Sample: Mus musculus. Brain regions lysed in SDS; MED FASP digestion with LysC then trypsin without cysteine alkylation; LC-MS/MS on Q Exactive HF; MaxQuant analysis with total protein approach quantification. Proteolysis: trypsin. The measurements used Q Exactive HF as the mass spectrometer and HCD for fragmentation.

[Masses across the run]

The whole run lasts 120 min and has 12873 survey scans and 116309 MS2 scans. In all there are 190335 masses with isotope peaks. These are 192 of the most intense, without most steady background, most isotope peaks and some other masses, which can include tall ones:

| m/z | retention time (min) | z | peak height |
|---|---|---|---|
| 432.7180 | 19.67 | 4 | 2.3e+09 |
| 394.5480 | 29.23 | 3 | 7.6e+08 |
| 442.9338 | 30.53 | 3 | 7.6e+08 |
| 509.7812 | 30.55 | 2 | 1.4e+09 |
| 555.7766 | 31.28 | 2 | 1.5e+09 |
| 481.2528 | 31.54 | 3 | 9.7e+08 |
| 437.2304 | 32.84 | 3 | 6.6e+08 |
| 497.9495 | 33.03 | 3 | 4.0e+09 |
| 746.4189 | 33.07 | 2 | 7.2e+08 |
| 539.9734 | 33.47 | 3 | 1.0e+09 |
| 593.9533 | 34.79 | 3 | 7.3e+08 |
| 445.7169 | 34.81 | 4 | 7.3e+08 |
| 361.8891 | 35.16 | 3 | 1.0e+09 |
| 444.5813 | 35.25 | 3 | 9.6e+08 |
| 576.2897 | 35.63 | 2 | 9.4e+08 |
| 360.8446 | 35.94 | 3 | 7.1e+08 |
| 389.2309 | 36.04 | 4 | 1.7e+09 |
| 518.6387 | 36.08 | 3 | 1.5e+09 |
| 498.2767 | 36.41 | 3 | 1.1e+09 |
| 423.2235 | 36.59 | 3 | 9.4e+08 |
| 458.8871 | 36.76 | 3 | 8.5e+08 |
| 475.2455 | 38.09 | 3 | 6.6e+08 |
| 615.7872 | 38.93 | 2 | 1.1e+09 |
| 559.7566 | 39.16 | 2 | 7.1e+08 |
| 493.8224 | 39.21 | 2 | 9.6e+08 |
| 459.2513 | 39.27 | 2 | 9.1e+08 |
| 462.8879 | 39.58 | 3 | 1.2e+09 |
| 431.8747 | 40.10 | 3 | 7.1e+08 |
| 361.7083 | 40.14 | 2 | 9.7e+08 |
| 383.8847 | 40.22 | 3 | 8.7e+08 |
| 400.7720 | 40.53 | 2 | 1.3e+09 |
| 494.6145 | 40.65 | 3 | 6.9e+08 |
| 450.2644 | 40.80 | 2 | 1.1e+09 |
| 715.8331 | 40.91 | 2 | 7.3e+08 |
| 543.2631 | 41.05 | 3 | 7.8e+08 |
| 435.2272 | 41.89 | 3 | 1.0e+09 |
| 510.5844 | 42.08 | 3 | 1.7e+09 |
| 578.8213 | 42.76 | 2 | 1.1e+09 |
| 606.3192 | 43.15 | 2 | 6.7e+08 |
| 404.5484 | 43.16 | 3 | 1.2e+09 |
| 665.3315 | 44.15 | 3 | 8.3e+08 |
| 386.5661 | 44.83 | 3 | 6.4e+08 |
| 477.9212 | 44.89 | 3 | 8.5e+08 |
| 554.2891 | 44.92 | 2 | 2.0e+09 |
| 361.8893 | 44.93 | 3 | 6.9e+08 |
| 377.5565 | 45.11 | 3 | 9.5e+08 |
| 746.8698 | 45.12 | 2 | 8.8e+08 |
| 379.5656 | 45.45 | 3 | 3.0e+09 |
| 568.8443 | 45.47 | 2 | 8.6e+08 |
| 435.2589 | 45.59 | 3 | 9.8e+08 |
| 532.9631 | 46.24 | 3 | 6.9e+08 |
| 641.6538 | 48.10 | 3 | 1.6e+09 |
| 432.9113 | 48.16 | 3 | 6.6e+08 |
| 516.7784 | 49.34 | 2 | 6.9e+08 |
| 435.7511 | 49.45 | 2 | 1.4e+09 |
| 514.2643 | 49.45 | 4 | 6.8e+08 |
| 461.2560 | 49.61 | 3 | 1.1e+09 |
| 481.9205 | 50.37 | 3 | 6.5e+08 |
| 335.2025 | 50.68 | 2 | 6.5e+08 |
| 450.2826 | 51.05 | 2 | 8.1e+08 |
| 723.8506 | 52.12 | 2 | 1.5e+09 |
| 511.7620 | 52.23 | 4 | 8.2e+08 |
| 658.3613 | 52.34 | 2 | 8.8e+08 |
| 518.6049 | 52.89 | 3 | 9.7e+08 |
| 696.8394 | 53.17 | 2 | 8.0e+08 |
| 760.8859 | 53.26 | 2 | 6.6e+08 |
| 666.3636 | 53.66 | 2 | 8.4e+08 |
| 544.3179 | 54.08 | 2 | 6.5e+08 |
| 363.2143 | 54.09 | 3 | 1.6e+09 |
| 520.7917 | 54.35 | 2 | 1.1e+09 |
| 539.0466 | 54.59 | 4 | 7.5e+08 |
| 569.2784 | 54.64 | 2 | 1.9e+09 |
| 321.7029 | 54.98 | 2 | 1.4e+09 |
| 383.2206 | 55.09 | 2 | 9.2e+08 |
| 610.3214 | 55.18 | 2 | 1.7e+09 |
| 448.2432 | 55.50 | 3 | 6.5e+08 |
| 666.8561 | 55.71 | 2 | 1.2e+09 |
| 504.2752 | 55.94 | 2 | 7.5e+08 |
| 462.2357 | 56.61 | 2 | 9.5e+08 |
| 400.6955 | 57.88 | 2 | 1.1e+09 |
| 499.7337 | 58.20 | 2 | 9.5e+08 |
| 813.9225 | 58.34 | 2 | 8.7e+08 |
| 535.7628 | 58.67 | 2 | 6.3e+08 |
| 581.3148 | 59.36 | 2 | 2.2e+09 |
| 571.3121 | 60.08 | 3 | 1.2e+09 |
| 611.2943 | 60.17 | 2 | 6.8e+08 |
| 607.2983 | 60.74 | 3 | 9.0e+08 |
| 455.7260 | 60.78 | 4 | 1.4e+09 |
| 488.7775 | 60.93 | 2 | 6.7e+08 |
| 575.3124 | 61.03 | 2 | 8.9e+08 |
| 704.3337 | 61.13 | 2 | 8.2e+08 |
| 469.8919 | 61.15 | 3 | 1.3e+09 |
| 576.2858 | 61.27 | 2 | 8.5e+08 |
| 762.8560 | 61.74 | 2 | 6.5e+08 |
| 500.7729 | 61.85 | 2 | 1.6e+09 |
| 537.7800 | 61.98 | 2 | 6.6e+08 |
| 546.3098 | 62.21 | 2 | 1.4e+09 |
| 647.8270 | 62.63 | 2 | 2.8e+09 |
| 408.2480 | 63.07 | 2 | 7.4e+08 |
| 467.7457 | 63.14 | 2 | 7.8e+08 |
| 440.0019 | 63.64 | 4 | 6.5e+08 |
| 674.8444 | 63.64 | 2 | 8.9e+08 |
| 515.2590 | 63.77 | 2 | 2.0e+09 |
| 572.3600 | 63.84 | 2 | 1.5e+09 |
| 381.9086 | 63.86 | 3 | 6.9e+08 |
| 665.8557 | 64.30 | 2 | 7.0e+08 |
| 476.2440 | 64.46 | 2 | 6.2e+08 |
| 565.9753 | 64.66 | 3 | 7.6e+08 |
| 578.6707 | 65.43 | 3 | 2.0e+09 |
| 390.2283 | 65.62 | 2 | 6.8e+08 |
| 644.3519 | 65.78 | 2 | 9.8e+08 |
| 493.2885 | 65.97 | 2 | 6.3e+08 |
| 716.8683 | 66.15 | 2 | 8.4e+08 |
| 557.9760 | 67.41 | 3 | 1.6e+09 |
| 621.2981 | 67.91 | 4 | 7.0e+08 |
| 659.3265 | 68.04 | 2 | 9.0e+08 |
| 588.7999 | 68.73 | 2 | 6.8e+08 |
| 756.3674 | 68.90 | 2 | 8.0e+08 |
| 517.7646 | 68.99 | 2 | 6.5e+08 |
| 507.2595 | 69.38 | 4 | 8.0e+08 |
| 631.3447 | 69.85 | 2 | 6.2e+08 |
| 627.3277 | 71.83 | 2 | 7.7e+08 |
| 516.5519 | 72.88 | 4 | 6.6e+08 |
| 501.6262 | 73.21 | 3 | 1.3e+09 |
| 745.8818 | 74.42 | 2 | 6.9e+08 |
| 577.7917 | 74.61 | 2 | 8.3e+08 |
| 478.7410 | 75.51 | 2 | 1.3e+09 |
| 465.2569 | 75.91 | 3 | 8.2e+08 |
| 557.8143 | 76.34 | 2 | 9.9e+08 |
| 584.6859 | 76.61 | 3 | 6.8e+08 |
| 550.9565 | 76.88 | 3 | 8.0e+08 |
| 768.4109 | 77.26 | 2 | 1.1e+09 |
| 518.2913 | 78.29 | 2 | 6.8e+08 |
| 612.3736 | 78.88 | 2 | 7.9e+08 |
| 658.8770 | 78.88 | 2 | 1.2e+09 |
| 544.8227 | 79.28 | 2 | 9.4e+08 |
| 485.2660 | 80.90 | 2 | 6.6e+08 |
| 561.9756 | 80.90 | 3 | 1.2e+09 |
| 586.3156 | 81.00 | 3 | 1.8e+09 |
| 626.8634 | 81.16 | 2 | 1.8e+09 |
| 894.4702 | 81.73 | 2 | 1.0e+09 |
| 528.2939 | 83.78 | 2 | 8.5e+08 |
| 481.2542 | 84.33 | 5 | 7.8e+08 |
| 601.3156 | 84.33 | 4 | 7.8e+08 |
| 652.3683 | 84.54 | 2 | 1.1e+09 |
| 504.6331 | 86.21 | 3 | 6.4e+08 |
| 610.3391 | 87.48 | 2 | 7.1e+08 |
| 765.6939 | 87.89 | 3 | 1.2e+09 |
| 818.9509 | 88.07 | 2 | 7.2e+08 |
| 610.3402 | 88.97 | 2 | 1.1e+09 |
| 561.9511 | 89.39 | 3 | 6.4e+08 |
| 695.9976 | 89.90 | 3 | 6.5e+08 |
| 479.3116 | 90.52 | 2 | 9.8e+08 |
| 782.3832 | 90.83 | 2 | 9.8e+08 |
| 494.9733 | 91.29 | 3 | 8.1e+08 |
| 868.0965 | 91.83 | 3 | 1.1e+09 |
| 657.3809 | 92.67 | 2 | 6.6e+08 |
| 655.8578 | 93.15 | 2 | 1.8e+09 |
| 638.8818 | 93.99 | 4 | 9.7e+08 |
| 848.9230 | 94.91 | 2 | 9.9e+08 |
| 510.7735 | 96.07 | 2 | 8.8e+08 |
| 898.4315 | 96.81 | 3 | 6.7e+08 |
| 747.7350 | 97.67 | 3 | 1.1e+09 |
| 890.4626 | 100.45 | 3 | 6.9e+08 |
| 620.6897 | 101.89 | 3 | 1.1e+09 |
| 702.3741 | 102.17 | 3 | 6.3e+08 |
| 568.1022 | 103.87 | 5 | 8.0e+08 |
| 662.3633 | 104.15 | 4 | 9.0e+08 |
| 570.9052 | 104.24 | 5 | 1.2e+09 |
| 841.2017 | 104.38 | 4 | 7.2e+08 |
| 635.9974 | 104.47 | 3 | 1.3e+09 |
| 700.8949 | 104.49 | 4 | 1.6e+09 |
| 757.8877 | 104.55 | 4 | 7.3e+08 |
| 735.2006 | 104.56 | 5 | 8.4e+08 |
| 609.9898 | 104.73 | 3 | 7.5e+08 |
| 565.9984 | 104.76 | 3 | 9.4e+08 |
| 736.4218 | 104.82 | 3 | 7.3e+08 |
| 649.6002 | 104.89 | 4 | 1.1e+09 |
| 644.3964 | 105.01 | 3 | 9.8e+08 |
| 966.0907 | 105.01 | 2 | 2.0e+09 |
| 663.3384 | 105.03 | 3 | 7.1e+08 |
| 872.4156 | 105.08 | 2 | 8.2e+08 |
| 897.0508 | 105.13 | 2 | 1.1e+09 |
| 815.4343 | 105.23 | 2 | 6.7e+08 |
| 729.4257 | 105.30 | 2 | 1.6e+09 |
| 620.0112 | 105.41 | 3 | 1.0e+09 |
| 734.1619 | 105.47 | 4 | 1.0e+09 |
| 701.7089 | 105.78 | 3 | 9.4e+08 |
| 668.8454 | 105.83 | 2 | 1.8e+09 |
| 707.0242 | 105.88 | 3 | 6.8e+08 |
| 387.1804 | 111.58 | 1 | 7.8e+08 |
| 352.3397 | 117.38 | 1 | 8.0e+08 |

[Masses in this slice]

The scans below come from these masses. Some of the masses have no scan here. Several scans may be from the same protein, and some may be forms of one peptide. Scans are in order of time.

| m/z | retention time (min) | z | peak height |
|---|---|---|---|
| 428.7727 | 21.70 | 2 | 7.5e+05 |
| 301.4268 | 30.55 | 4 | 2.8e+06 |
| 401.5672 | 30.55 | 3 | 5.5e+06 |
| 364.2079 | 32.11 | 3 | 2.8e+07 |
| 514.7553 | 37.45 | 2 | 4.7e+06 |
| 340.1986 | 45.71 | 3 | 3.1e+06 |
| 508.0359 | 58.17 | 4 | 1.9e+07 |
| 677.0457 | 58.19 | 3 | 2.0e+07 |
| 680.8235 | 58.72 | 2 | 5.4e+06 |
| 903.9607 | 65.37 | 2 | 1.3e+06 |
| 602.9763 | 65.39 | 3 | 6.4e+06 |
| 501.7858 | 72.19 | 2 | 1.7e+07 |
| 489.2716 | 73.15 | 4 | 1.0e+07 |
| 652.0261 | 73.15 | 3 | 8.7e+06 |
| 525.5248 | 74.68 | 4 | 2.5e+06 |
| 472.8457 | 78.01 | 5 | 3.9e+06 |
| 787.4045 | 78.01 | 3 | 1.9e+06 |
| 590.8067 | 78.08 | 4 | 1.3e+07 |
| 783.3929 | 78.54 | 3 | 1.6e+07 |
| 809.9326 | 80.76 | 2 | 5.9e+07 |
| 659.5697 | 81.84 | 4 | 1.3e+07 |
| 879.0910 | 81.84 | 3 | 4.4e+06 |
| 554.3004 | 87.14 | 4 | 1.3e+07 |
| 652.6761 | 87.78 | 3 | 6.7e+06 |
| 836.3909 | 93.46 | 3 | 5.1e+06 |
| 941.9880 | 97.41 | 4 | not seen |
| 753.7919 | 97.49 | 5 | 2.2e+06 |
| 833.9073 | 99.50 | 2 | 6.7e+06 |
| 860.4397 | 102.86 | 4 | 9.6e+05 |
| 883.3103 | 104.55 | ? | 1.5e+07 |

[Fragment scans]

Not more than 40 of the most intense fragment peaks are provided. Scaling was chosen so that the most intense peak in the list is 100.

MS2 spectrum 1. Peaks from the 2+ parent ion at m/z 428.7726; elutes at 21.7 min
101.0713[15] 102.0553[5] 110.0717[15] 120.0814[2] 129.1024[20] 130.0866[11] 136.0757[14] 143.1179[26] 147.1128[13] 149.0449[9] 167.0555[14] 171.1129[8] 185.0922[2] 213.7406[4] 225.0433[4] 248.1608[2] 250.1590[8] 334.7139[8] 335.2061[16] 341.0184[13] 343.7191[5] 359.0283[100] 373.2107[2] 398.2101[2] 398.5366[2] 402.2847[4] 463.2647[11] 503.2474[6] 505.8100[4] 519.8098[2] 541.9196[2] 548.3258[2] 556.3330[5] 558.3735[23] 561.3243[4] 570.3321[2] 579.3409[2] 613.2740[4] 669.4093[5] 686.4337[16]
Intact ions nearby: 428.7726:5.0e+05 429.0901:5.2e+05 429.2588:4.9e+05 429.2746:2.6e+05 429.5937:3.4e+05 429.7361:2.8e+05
Annotated peaks: 147.11 [y1], 402.28 [y3], 558.37 [y5], 686.43 [y6], 343.72 [y6²⁺], 171.11 [b2], 129.10 [y1-H2O], 130.09 [y1-NH3], 669.41 [y6-NH3], 335.21 [y6-NH3²⁺], 143.12 [a2], 101.07 [immonium Q]
Proposed peptide: GLQGVVRK
How sure: 60%
Not ruled out: GIQGVVRK (35%)
From: Protein EFR3 homolog B (Efr3b, Q6ZQ18) (or a close relative)

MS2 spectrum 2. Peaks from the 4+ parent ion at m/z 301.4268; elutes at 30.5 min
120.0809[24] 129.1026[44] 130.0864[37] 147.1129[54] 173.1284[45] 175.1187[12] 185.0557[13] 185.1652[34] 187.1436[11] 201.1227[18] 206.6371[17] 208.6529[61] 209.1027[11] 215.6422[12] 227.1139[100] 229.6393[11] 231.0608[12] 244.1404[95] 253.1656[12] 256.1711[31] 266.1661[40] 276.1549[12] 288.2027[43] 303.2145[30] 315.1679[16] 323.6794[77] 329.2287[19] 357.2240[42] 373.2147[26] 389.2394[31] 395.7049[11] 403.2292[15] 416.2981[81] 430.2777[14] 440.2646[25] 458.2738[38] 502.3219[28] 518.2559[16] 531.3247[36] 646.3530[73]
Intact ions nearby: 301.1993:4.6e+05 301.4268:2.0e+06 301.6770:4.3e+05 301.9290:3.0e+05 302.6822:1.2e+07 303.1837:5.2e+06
Annotated peaks: 147.11 [y1], 303.21 [y2], 416.30 [y3], 208.65 [y3²⁺], 531.32 [y4], 266.17 [y4²⁺], 646.35 [y5], 323.68 [y5²⁺], 373.21 [y6²⁺], 244.14 [b2], 357.22 [b3], 458.27 [b4], 229.64 [b4²⁺], 129.10 [y1-H2O], 130.09 [y1-NH3], 315.17 [y5-NH3²⁺], 227.11 [b2-NH3], 440.26 [b4-H2O], 329.23 [a3], 430.28 [a4], 173.13 [int(TV-CO)], 201.12 [int(TV)], 231.06 [int(DD)]
Proposed peptide: SRLTVDDIRK
How sure: 99%
Not ruled out: none in contention
From: Glucose-6-phosphate 1-dehydrogenase X (G6pdx, Q00612)

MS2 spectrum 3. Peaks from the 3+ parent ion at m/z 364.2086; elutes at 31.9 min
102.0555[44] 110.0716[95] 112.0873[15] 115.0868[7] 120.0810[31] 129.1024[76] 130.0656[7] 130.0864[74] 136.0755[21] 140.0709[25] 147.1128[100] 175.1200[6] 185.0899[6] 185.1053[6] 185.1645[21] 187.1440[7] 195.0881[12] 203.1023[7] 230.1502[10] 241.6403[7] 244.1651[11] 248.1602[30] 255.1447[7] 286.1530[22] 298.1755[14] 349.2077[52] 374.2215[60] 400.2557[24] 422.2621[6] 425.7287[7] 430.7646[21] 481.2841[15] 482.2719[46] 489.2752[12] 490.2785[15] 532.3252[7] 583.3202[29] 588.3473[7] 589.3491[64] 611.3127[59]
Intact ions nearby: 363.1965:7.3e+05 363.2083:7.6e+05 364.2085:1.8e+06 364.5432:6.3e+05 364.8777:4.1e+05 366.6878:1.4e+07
Annotated peaks: 147.11 [y1], 248.16 [y2], 349.21 [y3], 374.22 [y6²⁺], 430.76 [y7²⁺], 481.28 [y8²⁺], 129.10 [y1-H2O], 130.09 [y1-NH3], 230.15 [y2-H2O], 482.27 [b4-H2O], 241.64 [b4-H2O²⁺], 611.31 [b5-H2O], 102.06 [a1], 203.10 [a2], 286.15 [int(RE)], 112.09 [immonium R-NH3]
Proposed peptide: ETIRELTTK
How sure: 99%
Not ruled out: none in contention
From: Neuronal pentraxin-1 (Nptx1, Q62443)

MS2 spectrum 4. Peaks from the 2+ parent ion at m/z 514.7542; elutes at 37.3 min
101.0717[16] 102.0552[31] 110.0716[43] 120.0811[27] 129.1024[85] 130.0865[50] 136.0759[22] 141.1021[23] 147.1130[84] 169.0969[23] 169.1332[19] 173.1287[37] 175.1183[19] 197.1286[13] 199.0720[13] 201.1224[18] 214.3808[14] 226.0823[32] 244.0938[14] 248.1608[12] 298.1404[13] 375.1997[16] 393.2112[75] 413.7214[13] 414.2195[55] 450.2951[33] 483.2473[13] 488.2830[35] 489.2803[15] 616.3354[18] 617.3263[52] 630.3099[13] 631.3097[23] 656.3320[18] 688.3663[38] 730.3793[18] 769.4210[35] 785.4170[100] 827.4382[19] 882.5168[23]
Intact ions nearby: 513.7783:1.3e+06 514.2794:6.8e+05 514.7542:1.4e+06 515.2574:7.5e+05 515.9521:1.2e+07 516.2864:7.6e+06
Annotated peaks: 175.12 [y1], 375.20 [y3], 488.28 [y4], 617.33 [y5], 688.37 [y6], 785.42 [y7], 393.21 [y7²⁺], 244.09 [b2], 226.08 [b2-H2O], 102.06 [a1], 298.14 [int(PAE)]
Proposed peptide: ENPAELAER
How sure: 99%
Not ruled out: none in contention
From: Protein EFR3 homolog B (Efr3b, Q6ZQ18)

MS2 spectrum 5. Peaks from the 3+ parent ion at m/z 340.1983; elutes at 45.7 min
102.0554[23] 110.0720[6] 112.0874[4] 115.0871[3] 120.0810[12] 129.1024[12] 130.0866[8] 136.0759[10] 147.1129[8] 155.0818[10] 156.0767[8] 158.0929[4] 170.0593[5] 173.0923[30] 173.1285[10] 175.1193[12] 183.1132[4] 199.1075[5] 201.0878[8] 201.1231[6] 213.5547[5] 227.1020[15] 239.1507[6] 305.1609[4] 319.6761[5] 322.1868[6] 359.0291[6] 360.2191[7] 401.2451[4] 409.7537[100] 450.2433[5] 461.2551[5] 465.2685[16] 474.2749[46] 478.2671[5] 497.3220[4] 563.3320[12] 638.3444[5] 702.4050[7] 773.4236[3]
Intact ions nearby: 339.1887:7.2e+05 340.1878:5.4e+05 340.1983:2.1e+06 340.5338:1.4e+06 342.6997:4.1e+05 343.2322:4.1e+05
Annotated peaks: 175.12 [y1], 322.19 [y2], 450.24 [y3], 563.33 [y4], 360.22 [y5²⁺], 409.75 [y6²⁺], 474.27 [y7²⁺], 201.09 [b2], 158.09 [y1-NH3], 305.16 [y2-NH3], 702.41 [y5-NH3], 401.25 [y6-NH3²⁺], 465.27 [y7-H2O²⁺], 173.09 [a2], 497.32 [int(VRLQ)], 102.06 [immonium E], 112.09 [immonium R-NH3], 120.08 [immonium F]
Proposed peptide: AEVRLQFR
How sure: 99%
Not ruled out: none in contention
From: Glucose-6-phosphate 1-dehydrogenase X (G6pdx, Q00612) (or a close relative)

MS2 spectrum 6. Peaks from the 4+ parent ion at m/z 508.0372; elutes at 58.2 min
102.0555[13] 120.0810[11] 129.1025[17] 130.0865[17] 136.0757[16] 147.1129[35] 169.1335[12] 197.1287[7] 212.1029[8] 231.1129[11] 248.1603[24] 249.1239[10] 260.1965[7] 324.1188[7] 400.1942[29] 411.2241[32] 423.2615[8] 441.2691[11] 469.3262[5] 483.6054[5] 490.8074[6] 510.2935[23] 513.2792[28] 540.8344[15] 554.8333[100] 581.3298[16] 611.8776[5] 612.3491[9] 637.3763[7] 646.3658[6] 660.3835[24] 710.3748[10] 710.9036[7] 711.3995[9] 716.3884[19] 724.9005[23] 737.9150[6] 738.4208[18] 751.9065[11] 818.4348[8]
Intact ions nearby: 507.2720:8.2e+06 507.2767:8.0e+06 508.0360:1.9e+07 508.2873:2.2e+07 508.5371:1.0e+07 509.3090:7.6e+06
Annotated peaks: 147.11 [y1], 248.16 [y2], 411.22 [y3], 510.29 [y4], 581.33 [y5], 710.37 [y6], 400.19 [b3], 513.28 [b4], 612.35 [b5], 441.27 [b7²⁺], 490.81 [b8²⁺], 554.83 [b9²⁺], 660.38 [b11²⁺], 724.90 [b12²⁺], 483.61 [b12³⁺], 129.10 [y1-H2O], 130.09 [y1-NH3], 716.39 [b12-NH3²⁺], 751.91 [b13-NH3²⁺], 212.10 [int(PN)], 102.06 [immonium E], 136.08 [immonium Y]
Proposed peptide: RNELVIRVQPNEAVYTK
How sure: 99%
Not ruled out: none in contention
From: Glucose-6-phosphate 1-dehydrogenase X (G6pdx, Q00612)

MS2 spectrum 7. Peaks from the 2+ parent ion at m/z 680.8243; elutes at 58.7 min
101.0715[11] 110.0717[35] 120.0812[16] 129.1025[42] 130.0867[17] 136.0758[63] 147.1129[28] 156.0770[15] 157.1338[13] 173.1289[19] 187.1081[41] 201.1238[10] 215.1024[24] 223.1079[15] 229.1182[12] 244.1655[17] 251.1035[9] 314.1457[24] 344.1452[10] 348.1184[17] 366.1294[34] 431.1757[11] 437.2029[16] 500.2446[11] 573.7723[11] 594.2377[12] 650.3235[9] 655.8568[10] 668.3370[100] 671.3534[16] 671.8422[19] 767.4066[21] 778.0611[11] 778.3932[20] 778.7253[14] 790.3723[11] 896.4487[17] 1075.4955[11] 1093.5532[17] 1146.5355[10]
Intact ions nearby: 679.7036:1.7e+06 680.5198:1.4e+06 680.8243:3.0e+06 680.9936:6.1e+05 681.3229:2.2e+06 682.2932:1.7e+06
Annotated peaks: 147.11 [y1], 790.37 [y6], 1075.50 [y9], 1146.54 [y10], 573.77 [y10²⁺], 215.10 [b2], 129.10 [y1-H2O], 130.09 [y1-NH3], 187.11 [a2], 101.07 [immonium Q], 110.07 [immonium H], 120.08 [immonium F]
Proposed peptide: DVAGDIFHQQCK
How sure: 90%
Not ruled out: none in contention
From: Glucose-6-phosphate 1-dehydrogenase X (G6pdx, Q00612)

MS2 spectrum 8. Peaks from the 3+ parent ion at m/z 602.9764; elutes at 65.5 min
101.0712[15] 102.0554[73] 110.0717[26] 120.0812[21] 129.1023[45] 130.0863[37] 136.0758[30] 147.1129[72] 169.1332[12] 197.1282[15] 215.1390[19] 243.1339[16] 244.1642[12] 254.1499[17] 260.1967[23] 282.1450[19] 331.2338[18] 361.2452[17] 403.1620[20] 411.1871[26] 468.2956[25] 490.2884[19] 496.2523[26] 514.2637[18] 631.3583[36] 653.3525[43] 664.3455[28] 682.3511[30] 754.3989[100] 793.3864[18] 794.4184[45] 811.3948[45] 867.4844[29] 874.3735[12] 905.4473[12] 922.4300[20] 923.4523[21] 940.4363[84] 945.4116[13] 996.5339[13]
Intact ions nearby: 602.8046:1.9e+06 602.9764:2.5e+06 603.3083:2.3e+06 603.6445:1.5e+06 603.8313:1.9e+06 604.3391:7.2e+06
Annotated peaks: 147.11 [y1], 260.20 [y2], 361.25 [y3], 490.29 [y4], 653.35 [y5], 754.40 [y6], 867.48 [y7], 996.53 [y8], 514.26 [b4], 682.35 [b6], 811.39 [b7], 940.44 [b8], 129.10 [y1-H2O], 130.09 [y1-NH3], 496.25 [b4-H2O], 664.35 [b6-H2O], 793.39 [b7-H2O], 922.43 [b8-H2O], 102.06 [a1], 169.13 [int(VP-CO)], 197.13 [int(VP)], 215.14 [int(IT)], 243.13 [int(EI)], 136.08 [immonium Y]
Proposed peptide: EERVPAEEITYETLK
How sure: 99%
Not ruled out: none in contention
From: Protein EFR3 homolog B (Efr3b, Q6ZQ18)

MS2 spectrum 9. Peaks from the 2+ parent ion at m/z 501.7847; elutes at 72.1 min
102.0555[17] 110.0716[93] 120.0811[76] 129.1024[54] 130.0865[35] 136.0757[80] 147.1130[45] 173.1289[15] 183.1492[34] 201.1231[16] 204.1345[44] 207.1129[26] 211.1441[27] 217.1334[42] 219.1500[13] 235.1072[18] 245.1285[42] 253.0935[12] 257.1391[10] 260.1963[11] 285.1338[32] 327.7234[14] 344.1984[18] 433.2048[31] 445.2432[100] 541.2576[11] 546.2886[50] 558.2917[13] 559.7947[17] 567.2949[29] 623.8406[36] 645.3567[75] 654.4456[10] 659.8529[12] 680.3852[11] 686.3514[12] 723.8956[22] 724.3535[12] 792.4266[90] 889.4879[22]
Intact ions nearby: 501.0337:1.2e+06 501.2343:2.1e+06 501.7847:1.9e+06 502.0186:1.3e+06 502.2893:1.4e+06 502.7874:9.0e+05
Annotated peaks: 147.11 [y1], 204.13 [y2], 433.20 [y4], 546.29 [y5], 645.36 [y6], 792.43 [y7], 445.24 [y8²⁺], 211.14 [b2], 129.10 [y1-H2O], 130.09 [y1-NH3], 183.15 [a2], 217.13 [int(PF-CO)], 245.13 [int(PF)], 344.20 [int(PFV)], 686.35 [int(PFVIND)], 120.08 [immonium F]
Proposed peptide: LPFVINDGK
How sure: 99%
Not ruled out: none in contention
From: Neuronal pentraxin-1 (Nptx1, Q62443)

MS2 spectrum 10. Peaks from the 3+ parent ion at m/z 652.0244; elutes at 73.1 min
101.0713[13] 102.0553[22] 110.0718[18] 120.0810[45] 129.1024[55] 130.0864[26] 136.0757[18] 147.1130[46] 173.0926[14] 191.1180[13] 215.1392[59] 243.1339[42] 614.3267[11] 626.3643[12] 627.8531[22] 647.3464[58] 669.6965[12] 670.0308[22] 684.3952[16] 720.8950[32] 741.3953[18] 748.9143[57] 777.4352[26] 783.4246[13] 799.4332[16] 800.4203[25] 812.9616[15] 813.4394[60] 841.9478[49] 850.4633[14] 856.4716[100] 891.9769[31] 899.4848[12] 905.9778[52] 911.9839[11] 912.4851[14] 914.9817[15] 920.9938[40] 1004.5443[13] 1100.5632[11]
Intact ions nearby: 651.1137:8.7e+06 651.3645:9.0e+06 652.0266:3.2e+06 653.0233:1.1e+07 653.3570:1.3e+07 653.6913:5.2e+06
Annotated peaks: 147.11 [y1], 720.90 [y12²⁺], 777.44 [y13²⁺], 812.96 [y14²⁺], 856.47 [y15²⁺], 920.99 [y16²⁺], 614.33 [y16³⁺], 243.13 [b2], 783.42 [b14²⁺], 129.10 [y1-H2O], 130.09 [y1-NH3], 911.98 [y16-H2O²⁺], 912.49 [y16-NH3²⁺], 215.14 [a2], 101.07 [immonium Q], 102.06 [immonium E], 110.07 [immonium H]
Proposed peptide: IESALTSLHQRISELEK
How sure: 90%
Not ruled out: none in contention
From: Neuronal pentraxin-1 (Nptx1, Q62443)
Likely also present: GGPRVWFVSNIDGTHIAK (3+), giving 626.36 [y6], 741.40 [y7], 800.42 [b7], 899.48 [b8], 1100.56 [b10]

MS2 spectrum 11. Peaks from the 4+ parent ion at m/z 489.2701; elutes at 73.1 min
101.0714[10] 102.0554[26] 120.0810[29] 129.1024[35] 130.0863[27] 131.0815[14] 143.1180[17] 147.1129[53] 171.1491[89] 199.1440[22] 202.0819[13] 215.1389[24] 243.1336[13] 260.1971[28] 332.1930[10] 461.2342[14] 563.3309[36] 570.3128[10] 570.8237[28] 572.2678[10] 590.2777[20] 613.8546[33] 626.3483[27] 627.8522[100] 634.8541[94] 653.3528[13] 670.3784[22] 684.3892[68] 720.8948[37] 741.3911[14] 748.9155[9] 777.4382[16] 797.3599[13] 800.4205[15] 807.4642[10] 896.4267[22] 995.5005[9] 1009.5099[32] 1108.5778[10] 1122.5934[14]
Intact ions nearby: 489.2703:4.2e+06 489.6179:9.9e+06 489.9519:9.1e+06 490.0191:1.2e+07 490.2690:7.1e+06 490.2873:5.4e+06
The same neutral mass as scan 10, in a different charge state and at about the same time. The peaks in common include that scan's b2, y1, y12²⁺ and y13²⁺.
Annotated peaks: 147.11 [y1], 570.31 [y9²⁺], 720.89 [y12²⁺], 777.44 [y13²⁺], 243.13 [b2], 129.10 [y1-H2O], 130.09 [y1-NH3], 1122.59 [y9-NH3], 215.14 [a2], 101.07 [immonium Q], 102.06 [immonium E]
Proposed peptide: IESALTSLHQRISELEK
How sure: 90%
Not ruled out: none in contention
From: Neuronal pentraxin-1 (Nptx1, Q62443)

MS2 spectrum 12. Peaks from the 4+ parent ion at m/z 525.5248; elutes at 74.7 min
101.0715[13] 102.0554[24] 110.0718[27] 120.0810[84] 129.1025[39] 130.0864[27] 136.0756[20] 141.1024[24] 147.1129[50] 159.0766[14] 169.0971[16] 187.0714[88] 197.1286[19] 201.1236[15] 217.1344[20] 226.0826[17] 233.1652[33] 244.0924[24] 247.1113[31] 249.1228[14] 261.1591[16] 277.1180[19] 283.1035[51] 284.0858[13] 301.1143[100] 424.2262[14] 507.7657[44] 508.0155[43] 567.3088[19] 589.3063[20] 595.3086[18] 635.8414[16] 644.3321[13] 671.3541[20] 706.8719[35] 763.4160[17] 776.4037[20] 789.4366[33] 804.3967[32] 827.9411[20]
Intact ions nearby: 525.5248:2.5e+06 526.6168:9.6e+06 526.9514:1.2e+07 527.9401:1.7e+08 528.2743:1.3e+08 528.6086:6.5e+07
Annotated peaks: 147.11 [y1], 567.31 [y11²⁺], 635.84 [y12²⁺], 424.23 [y12³⁺], 671.35 [y13²⁺], 706.87 [y14²⁺], 763.42 [y15²⁺], 827.94 [y16²⁺], 595.31 [y17³⁺], 644.33 [y18³⁺], 507.77 [y19⁴⁺], 169.10 [b2], 129.10 [y1-H2O], 130.09 [y1-NH3], 141.10 [a2], 101.07 [immonium Q], 102.06 [immonium E], 110.07 [immonium H], 120.08 [immonium F], 508.02 [y19⁴⁺+i]
Proposed peptide: APFEEIAAHCGARASLLQSK
How sure: 90%
Not ruled out: none in contention
From: Protein EFR3 homolog B (Efr3b, Q6ZQ18)

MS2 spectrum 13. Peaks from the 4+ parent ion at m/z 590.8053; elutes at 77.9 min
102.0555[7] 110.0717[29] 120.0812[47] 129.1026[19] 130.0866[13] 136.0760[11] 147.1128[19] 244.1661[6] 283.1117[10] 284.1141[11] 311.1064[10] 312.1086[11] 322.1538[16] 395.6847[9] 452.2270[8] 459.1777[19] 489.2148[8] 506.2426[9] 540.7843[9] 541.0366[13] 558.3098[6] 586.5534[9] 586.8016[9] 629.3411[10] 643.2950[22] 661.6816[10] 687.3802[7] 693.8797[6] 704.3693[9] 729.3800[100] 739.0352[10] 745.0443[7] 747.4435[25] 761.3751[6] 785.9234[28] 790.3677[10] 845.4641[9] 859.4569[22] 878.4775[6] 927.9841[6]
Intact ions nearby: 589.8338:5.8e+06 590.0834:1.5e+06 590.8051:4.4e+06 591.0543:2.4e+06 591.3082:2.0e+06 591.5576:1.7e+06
Annotated peaks: 147.11 [y1], 506.24 [y4], 643.30 [y5], 322.15 [y5²⁺], 790.37 [y6], 395.68 [y6²⁺], 452.23 [y7²⁺], 540.78 [y18⁴⁺], 558.31 [b9²⁺], 729.38 [b13²⁺], 785.92 [b14²⁺], 859.46 [b15²⁺], 927.98 [b16²⁺], 661.68 [b17³⁺], 704.37 [b18³⁺], 129.10 [y1-H2O], 130.09 [y1-NH3], 489.21 [y4-NH3], 586.55 [precursor-NH3⁴⁺], 102.06 [immonium E], 110.07 [immonium H], 120.08 [immonium F], 541.04 [y18⁴⁺+i], 586.80 [precursor-NH3⁴⁺+i]
Proposed peptide: AEVRLQFRDVAGDIFHQQCK
How sure: 90%
Not ruled out: none in contention
From: Glucose-6-phosphate 1-dehydrogenase X (G6pdx, Q00612)

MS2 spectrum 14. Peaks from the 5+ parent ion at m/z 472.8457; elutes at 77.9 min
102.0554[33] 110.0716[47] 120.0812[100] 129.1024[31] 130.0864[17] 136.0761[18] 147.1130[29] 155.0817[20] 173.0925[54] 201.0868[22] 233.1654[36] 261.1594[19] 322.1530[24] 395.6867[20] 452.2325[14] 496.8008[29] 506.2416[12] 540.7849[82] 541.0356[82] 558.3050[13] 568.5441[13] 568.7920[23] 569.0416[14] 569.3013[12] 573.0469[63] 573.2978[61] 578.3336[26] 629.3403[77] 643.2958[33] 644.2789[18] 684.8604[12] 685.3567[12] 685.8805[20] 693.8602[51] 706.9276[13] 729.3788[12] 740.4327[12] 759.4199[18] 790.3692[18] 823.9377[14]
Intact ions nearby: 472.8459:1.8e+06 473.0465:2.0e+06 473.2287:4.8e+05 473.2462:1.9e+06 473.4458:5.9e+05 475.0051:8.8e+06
Same neutral mass as scan 13, at another charge and at about the same time. Recurring here: scan 13's b13²⁺, y1, y4, y5, y5²⁺, y6, y6²⁺ and y7²⁺.
Annotated peaks: 147.11 [y1], 506.24 [y4], 643.30 [y5], 322.15 [y5²⁺], 790.37 [y6], 395.69 [y6²⁺], 452.23 [y7²⁺], 201.09 [b2], 558.31 [b9²⁺], 729.38 [b13²⁺], 573.30 [b15³⁺], 129.10 [y1-H2O], 130.09 [y1-NH3], 173.09 [a2], 102.06 [immonium E], 110.07 [immonium H], 120.08 [immonium F]
Proposed peptide: AEVRLQFRDVAGDIFHQQCK
How sure: 90%
Not ruled out: none in contention
From: Glucose-6-phosphate 1-dehydrogenase X (G6pdx, Q00612)

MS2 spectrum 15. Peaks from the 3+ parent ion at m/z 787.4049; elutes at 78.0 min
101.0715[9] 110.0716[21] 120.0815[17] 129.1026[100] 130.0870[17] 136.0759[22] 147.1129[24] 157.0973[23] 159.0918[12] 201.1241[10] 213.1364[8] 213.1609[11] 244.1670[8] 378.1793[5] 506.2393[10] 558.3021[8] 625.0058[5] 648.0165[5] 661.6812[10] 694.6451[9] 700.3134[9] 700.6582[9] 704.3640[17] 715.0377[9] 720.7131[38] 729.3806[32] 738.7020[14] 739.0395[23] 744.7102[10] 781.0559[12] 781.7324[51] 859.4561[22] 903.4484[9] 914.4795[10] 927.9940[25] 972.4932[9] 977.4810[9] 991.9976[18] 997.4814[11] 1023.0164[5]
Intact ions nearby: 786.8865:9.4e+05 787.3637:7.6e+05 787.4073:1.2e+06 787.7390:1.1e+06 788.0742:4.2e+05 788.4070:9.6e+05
The same neutral mass as scan 14, at another charge and at about the same time. Recurring here: that scan's b9²⁺, b13²⁺, y1 and y4.
Annotated peaks: 147.11 [y1], 378.18 [y3], 506.24 [y4], 903.45 [y7], 720.71 [y18³⁺], 558.30 [b9²⁺], 729.38 [b13²⁺], 859.46 [b15²⁺], 927.99 [b16²⁺], 129.10 [y1-H2O], 130.09 [y1-NH3], 781.73 [precursor-NH3³⁺], 101.07 [immonium Q], 110.07 [immonium H], 120.08 [immonium F]
Proposed peptide: AEVRLQFRDVAGDIFHQQCK
How sure: 90%
Not ruled out: none in contention
From: Glucose-6-phosphate 1-dehydrogenase X (G6pdx, Q00612)

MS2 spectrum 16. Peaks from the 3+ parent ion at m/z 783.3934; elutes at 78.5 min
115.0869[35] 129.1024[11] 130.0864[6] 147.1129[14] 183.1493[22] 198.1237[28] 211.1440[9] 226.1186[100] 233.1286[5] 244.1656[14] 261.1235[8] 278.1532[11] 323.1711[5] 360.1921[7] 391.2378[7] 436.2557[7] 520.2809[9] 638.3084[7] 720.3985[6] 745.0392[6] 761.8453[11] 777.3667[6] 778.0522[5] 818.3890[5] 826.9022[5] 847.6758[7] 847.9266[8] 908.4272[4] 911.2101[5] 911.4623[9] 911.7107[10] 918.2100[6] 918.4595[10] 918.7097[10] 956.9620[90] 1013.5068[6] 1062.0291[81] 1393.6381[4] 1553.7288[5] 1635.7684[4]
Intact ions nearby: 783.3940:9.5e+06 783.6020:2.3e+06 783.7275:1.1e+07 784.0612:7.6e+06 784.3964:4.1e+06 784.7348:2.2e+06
Annotated peaks: 147.11 [y1], 278.15 [y2], 391.24 [y3], 520.28 [y4], 1553.73 [y14], 777.37 [y14²⁺], 826.90 [y15²⁺], 908.43 [y16²⁺], 956.96 [y17²⁺], 1013.51 [y18²⁺], 1062.03 [y19²⁺], 226.12 [b2], 323.17 [b3], 436.26 [b4], 129.10 [y1-H2O], 130.09 [y1-NH3], 261.12 [y2-NH3], 1635.77 [y15-NH3], 818.39 [y15-NH3²⁺], 198.12 [a2], 183.15 [int(PI-CO)], 211.14 [int(PI)], 360.19 [int(PYV)]
Proposed peptide: PQPIPYVYGSRGPTEADELMK
How sure: 99%
Not ruled out: none in contention
From: Glucose-6-phosphate 1-dehydrogenase X (G6pdx, Q00612)

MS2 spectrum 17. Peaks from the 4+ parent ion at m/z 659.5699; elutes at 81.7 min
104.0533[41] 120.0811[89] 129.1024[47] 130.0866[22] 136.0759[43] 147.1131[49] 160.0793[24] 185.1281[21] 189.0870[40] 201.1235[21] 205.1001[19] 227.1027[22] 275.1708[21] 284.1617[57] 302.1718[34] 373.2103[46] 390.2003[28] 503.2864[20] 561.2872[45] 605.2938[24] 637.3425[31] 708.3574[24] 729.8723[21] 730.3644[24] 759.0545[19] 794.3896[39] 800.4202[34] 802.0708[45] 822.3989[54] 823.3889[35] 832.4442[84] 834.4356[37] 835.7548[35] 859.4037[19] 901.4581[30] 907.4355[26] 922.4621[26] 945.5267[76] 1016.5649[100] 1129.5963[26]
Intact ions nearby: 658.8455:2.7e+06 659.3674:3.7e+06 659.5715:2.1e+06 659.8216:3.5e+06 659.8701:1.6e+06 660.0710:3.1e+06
Annotated peaks: 147.11 [y1], 637.34 [y5], 901.46 [y7], 729.87 [y12²⁺], 794.39 [y13²⁺], 907.44 [y15²⁺], 605.29 [y15³⁺], 561.29 [b5], 708.36 [b6], 822.40 [b7], 129.10 [y1-H2O], 130.09 [y1-NH3], 859.40 [b15-NH3²⁺], 104.05 [immonium M], 120.08 [immonium F], 136.08 [immonium Y]
Proposed peptide: KPGMFFNPEESELDLTYGNRYK
How sure: 90%
Not ruled out: none in contention
From: Glucose-6-phosphate 1-dehydrogenase X (G6pdx, Q00612)

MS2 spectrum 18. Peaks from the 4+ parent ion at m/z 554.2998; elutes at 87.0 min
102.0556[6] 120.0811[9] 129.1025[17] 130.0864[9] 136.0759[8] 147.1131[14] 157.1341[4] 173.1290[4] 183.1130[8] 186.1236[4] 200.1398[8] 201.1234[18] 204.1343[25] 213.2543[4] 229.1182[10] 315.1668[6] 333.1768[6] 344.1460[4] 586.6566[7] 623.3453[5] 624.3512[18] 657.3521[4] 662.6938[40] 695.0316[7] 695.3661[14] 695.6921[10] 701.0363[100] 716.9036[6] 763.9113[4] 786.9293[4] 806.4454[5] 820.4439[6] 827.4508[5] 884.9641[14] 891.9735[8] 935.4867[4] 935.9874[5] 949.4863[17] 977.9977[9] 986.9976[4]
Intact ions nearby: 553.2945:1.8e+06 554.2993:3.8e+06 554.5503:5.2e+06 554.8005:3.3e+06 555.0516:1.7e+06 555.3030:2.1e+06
Annotated peaks: 147.11 [y1], 204.13 [y2], 333.18 [y3], 623.35 [y11²⁺], 586.66 [y15³⁺], 624.35 [y16³⁺], 662.69 [y17³⁺], 701.04 [y18³⁺], 229.12 [b2], 344.15 [b3], 820.44 [b14²⁺], 129.10 [y1-H2O], 130.09 [y1-NH3], 186.12 [y2-H2O], 315.17 [y3-H2O], 806.45 [y14-NH3²⁺], 201.12 [a2], 102.06 [immonium E]
Proposed peptide: IDDLERQVLSRVNTLEEGK
How sure: 99%
Not ruled out: none in contention
From: Neuronal pentraxin-1 (Nptx1, Q62443)

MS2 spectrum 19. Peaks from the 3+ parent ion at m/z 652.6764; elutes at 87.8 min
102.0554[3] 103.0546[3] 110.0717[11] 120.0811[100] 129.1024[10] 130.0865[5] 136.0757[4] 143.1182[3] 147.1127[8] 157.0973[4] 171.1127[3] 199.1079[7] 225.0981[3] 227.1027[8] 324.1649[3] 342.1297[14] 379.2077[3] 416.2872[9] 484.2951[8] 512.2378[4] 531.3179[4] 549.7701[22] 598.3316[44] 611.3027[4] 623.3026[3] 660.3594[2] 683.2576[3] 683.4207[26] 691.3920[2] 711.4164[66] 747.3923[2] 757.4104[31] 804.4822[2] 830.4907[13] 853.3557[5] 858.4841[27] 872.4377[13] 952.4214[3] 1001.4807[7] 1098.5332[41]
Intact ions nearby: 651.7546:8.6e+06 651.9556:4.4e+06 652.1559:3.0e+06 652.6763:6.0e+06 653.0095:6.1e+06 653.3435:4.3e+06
Annotated peaks: 147.11 [y1], 416.29 [y4], 531.32 [y5], 660.36 [y6], 757.41 [y7], 379.21 [y7²⁺], 872.44 [y8], 1001.48 [y9], 1098.53 [y10], 549.77 [y10²⁺], 623.30 [y11²⁺], 598.33 [b5], 711.42 [b6], 858.48 [b7], 129.10 [y1-H2O], 130.09 [y1-NH3], 683.42 [a6], 830.49 [a7], 143.12 [int(GL-CO)], 171.11 [int(GL)], 199.11 [int(PE-CO)], 227.10 [int(PE)], 342.13 [int(PED)], 512.24 [int(PEDGL)], 611.30 [int(PEDGLV)], 683.26 [int(PEDPED)], 102.06 [immonium E], 120.08 [immonium F]
Proposed peptide: RLVDNIFPEDPEDGLVK
How sure: 99%
Not ruled out: none in contention
From: Protein EFR3 homolog B (Efr3b, Q6ZQ18)

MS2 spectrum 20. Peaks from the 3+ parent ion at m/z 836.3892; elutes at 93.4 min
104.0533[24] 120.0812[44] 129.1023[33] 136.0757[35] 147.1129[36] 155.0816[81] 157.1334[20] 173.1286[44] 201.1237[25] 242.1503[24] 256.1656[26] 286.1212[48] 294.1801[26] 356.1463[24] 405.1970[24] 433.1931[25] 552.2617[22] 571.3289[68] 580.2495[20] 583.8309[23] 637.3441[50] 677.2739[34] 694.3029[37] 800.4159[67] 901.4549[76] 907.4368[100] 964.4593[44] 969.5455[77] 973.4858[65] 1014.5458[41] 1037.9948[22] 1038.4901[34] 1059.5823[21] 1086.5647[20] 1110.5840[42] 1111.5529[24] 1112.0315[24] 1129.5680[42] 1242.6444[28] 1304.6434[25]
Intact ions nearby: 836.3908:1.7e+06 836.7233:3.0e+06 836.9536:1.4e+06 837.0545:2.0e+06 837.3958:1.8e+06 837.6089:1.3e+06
Relative to scan 17, the neutral mass is about 128.10 Da lighter. The peaks in common include that scan's y1, y5, y7 and y15²⁺. Moved by the same mass: that scan's b5 to 433.19 (b4 here), b7 to 694.30 (b6 here).
Annotated peaks: 147.11 [y1], 637.34 [y5], 800.42 [y6], 901.45 [y7], 1014.55 [y8], 1129.57 [y9], 1242.64 [y10], 907.44 [y15²⁺], 964.46 [y16²⁺], 1037.99 [y17²⁺], 155.08 [b2], 286.12 [b3], 433.19 [b4], 694.30 [b6], 129.10 [y1-H2O], 1111.55 [y9-H2O], 677.27 [b6-NH3], 405.20 [a4], 356.15 [int(PEE)], 104.05 [immonium M], 120.08 [immonium F], 136.08 [immonium Y], 1038.49 [y17²⁺+i]
Proposed peptide: PGMFFNPEESELDLTYGNRYK
How sure: 99%
Not ruled out: none in contention
From: Glucose-6-phosphate 1-dehydrogenase X (G6pdx, Q00612)

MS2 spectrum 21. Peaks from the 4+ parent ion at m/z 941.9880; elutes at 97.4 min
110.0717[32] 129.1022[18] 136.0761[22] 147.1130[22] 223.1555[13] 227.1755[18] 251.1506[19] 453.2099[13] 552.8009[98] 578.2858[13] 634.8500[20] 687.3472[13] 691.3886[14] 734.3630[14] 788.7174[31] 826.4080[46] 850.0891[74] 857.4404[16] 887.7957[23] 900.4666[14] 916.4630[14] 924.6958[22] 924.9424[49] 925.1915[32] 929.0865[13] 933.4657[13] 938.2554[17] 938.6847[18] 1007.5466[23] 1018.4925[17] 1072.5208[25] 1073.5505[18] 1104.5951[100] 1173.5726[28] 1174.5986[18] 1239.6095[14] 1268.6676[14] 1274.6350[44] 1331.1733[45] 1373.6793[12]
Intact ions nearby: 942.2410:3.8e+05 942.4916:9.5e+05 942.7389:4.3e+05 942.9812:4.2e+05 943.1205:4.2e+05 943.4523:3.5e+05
Annotated peaks: 147.11 [y1], 1007.55 [y9], 1104.60 [y10], 552.80 [y10²⁺], 251.15 [b2], 453.21 [b8²⁺], 1018.49 [b9], 578.29 [b10²⁺], 734.36 [b19³⁺], 788.72 [b20³⁺], 826.41 [b21³⁺], 1274.64 [b22²⁺], 850.09 [b22³⁺], 1331.17 [b23²⁺], 887.80 [b23³⁺], 1073.55 [b28³⁺], 129.10 [y1-H2O], 1173.57 [b20-H2O²⁺], 223.16 [a2], 110.07 [immonium H], 136.08 [immonium Y]
Proposed peptide: HLNSHMNALHQGMQANRLFYLALPPTVYEAVTK
How sure: 90%
Not ruled out: none in contention
From: Glucose-6-phosphate 1-dehydrogenase X (G6pdx, Q00612)

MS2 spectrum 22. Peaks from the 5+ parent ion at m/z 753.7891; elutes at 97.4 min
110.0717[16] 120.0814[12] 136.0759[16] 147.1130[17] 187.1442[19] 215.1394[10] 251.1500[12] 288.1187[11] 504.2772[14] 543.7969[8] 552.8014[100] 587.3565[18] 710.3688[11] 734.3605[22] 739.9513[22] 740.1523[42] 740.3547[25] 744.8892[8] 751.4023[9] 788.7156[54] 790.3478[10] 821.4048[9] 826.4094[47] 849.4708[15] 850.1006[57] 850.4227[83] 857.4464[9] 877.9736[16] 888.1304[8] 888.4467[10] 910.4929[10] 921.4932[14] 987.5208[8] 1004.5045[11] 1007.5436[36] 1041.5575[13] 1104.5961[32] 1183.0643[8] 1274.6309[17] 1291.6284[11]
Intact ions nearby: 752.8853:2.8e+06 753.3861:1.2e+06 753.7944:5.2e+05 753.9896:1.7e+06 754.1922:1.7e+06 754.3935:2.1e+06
The same neutral mass as scan 21, in a different charge state and at about the same time. The peaks in common include that scan's b19³⁺, b20³⁺, b21³⁺, b22²⁺, y1, y9, y10 and y10²⁺.
Annotated peaks: 147.11 [y1], 710.37 [y6], 910.49 [y8], 1007.54 [y9], 504.28 [y9²⁺], 1104.60 [y10], 552.80 [y10²⁺], 251.15 [b2], 734.36 [b19³⁺], 788.72 [b20³⁺], 826.41 [b21³⁺], 1274.63 [b22²⁺], 543.80 [y10-H2O²⁺], 110.07 [immonium H], 120.08 [immonium F], 136.08 [immonium Y]
Proposed peptide: HLNSHMNALHQGMQANRLFYLALPPTVYEAVTK
How sure: 90%
Not ruled out: none in contention
From: Glucose-6-phosphate 1-dehydrogenase X (G6pdx, Q00612)

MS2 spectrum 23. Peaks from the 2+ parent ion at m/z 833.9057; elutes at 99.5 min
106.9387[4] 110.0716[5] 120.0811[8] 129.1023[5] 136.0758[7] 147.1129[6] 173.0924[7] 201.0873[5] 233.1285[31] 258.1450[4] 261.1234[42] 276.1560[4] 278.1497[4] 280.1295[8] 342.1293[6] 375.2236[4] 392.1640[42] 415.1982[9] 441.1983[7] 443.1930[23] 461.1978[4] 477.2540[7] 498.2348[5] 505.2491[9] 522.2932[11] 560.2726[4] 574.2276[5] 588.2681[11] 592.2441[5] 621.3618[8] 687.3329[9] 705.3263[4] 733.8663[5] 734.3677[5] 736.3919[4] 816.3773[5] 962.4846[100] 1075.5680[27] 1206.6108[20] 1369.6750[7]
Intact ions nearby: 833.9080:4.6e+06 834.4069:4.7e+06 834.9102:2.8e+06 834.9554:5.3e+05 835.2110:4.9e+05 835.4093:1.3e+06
Annotated peaks: 147.11 [y1], 276.16 [y2], 375.22 [y3], 522.29 [y4], 621.36 [y5], 736.39 [y6], 962.48 [y8], 1075.57 [y9], 1206.61 [y10], 1369.68 [y11], 733.87 [y12²⁺], 201.09 [b2], 592.24 [b5], 705.33 [b6], 129.10 [y1-H2O], 258.15 [y2-H2O], 280.13 [b3-H2O], 443.19 [b4-H2O], 173.09 [a2], 233.13 [int(PY-CO)], 261.12 [int(PY)], 342.13 [int(PED)], 392.16 [int(PYM)], 441.20 [int(PEDV)], 505.25 [int(PYML)], 588.27 [int(PEDVF)], 687.33 [int(PEDVFV)], 120.08 [immonium F], 136.08 [immonium Y], 734.37 [y12²⁺+i]
Proposed peptide: EAPYMLPEDVFVEK
How sure: 99%
Not ruled out: none in contention
From: Protein EFR3 homolog B (Efr3b, Q6ZQ18)

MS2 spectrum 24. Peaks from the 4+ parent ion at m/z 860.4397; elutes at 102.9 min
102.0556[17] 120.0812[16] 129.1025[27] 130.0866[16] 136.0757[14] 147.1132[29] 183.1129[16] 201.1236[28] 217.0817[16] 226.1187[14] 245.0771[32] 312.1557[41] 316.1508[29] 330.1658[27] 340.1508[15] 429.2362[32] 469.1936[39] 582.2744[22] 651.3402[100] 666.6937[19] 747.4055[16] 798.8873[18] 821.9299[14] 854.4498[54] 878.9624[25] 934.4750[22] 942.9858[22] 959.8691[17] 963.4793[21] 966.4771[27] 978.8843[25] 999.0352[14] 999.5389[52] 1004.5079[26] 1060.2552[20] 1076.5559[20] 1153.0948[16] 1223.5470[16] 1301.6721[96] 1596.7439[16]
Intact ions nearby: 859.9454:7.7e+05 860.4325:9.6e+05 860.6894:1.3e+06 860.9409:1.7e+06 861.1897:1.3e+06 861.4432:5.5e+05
Annotated peaks: 147.11 [y1], 747.41 [y6], 1076.56 [y9], 1301.67 [y11], 651.34 [y11²⁺], 966.48 [y26³⁺], 201.12 [b2], 330.17 [b3], 429.24 [b4], 963.48 [b10], 129.10 [y1-H2O], 130.09 [y1-NH3], 183.11 [b2-H2O], 312.16 [b3-H2O], 217.08 [int(SE)], 226.12 [int(PQ)], 245.08 [int(DE)], 316.15 [int(SEV)], 102.06 [immonium E], 136.08 [immonium Y]
Proposed peptide: ISEVLGGSGYNSDRLCLPYIPQLTDEDRLSK
How sure: 90%
Not ruled out: none in contention
From: Protein EFR3 homolog B (Efr3b, Q6ZQ18)

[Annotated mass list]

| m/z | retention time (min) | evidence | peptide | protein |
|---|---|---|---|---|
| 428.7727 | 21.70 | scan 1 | GLQGVVRK (I or L uncertain) | Efr3b (or a close relative) |
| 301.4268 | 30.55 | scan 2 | SRLTVDDIRK | G6pdx |
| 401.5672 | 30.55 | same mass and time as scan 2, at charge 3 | SRLTVDDIRK | G6pdx |
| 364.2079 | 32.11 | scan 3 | ETIRELTTK | Nptx1 |
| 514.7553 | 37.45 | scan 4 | ENPAELAER | Efr3b |
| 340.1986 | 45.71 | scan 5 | AEVRLQFR | G6pdx (or a close relative) |
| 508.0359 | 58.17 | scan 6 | RNELVIRVQPNEAVYTK | G6pdx |
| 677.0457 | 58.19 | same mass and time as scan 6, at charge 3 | RNELVIRVQPNEAVYTK | G6pdx |
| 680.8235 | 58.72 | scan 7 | DVAGDIFHQQCK | G6pdx |
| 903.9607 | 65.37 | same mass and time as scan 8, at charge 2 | EERVPAEEITYETLK | Efr3b |
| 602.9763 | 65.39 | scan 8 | EERVPAEEITYETLK | Efr3b |
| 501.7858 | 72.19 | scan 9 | LPFVINDGK | Nptx1 |
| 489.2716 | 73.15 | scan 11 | IESALTSLHQRISELEK | Nptx1 |
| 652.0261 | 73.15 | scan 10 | IESALTSLHQRISELEK | Nptx1 |
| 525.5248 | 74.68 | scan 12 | APFEEIAAHCGARASLLQSK | Efr3b |
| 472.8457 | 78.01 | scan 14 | AEVRLQFRDVAGDIFHQQCK | G6pdx |
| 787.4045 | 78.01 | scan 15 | AEVRLQFRDVAGDIFHQQCK | G6pdx |
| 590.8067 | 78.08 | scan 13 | AEVRLQFRDVAGDIFHQQCK | G6pdx |
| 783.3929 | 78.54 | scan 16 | PQPIPYVYGSRGPTEADELMK | G6pdx |
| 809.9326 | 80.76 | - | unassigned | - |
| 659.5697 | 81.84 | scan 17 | KPGMFFNPEESELDLTYGNRYK | G6pdx |
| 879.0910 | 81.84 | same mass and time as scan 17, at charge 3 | KPGMFFNPEESELDLTYGNRYK | G6pdx |
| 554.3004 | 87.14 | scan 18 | IDDLERQVLSRVNTLEEGK | Nptx1 |
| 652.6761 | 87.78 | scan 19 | RLVDNIFPEDPEDGLVK | Efr3b |
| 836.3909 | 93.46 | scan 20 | PGMFFNPEESELDLTYGNRYK | G6pdx |
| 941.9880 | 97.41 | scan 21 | HLNSHMNALHQGMQANRLFYLALPPTVYEAVTK | G6pdx |
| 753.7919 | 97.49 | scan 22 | HLNSHMNALHQGMQANRLFYLALPPTVYEAVTK | G6pdx |
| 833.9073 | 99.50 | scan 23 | EAPYMLPEDVFVEK | Efr3b |
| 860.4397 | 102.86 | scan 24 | ISEVLGGSGYNSDRLCLPYIPQLTDEDRLSK | Efr3b |
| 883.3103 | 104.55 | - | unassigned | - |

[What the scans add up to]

- Scans 1, 4, 8, 12, 19, 23 and 24: 7 peptides of Protein EFR3 homolog B (Efr3b, Q6ZQ18). These scans cover residues 17-33, 170-177, 226-234, 626-639, 660-690, 713-727 and 754-773 of its 817 residues. 1 of the peptides could also come from a close relative.
- Scans 2, 5, 6, 7, 13, 14, 15, 16, 17, 20, 21 and 22: 9 peptides of Glucose-6-phosphate 1-dehydrogenase X (G6pdx, Q00612). These scans cover residues 73-82, 120-152, 367-403, 408-429 and 477-497 of its 515 residues. 1 of the peptides could also come from a close relative.
- Scans 3, 9, 10, 11 and 18: 4 peptides of Neuronal pentraxin-1 (Nptx1, Q62443). These scans cover residues 77-85, 170-188, 201-217 and 303-311 of its 432 residues.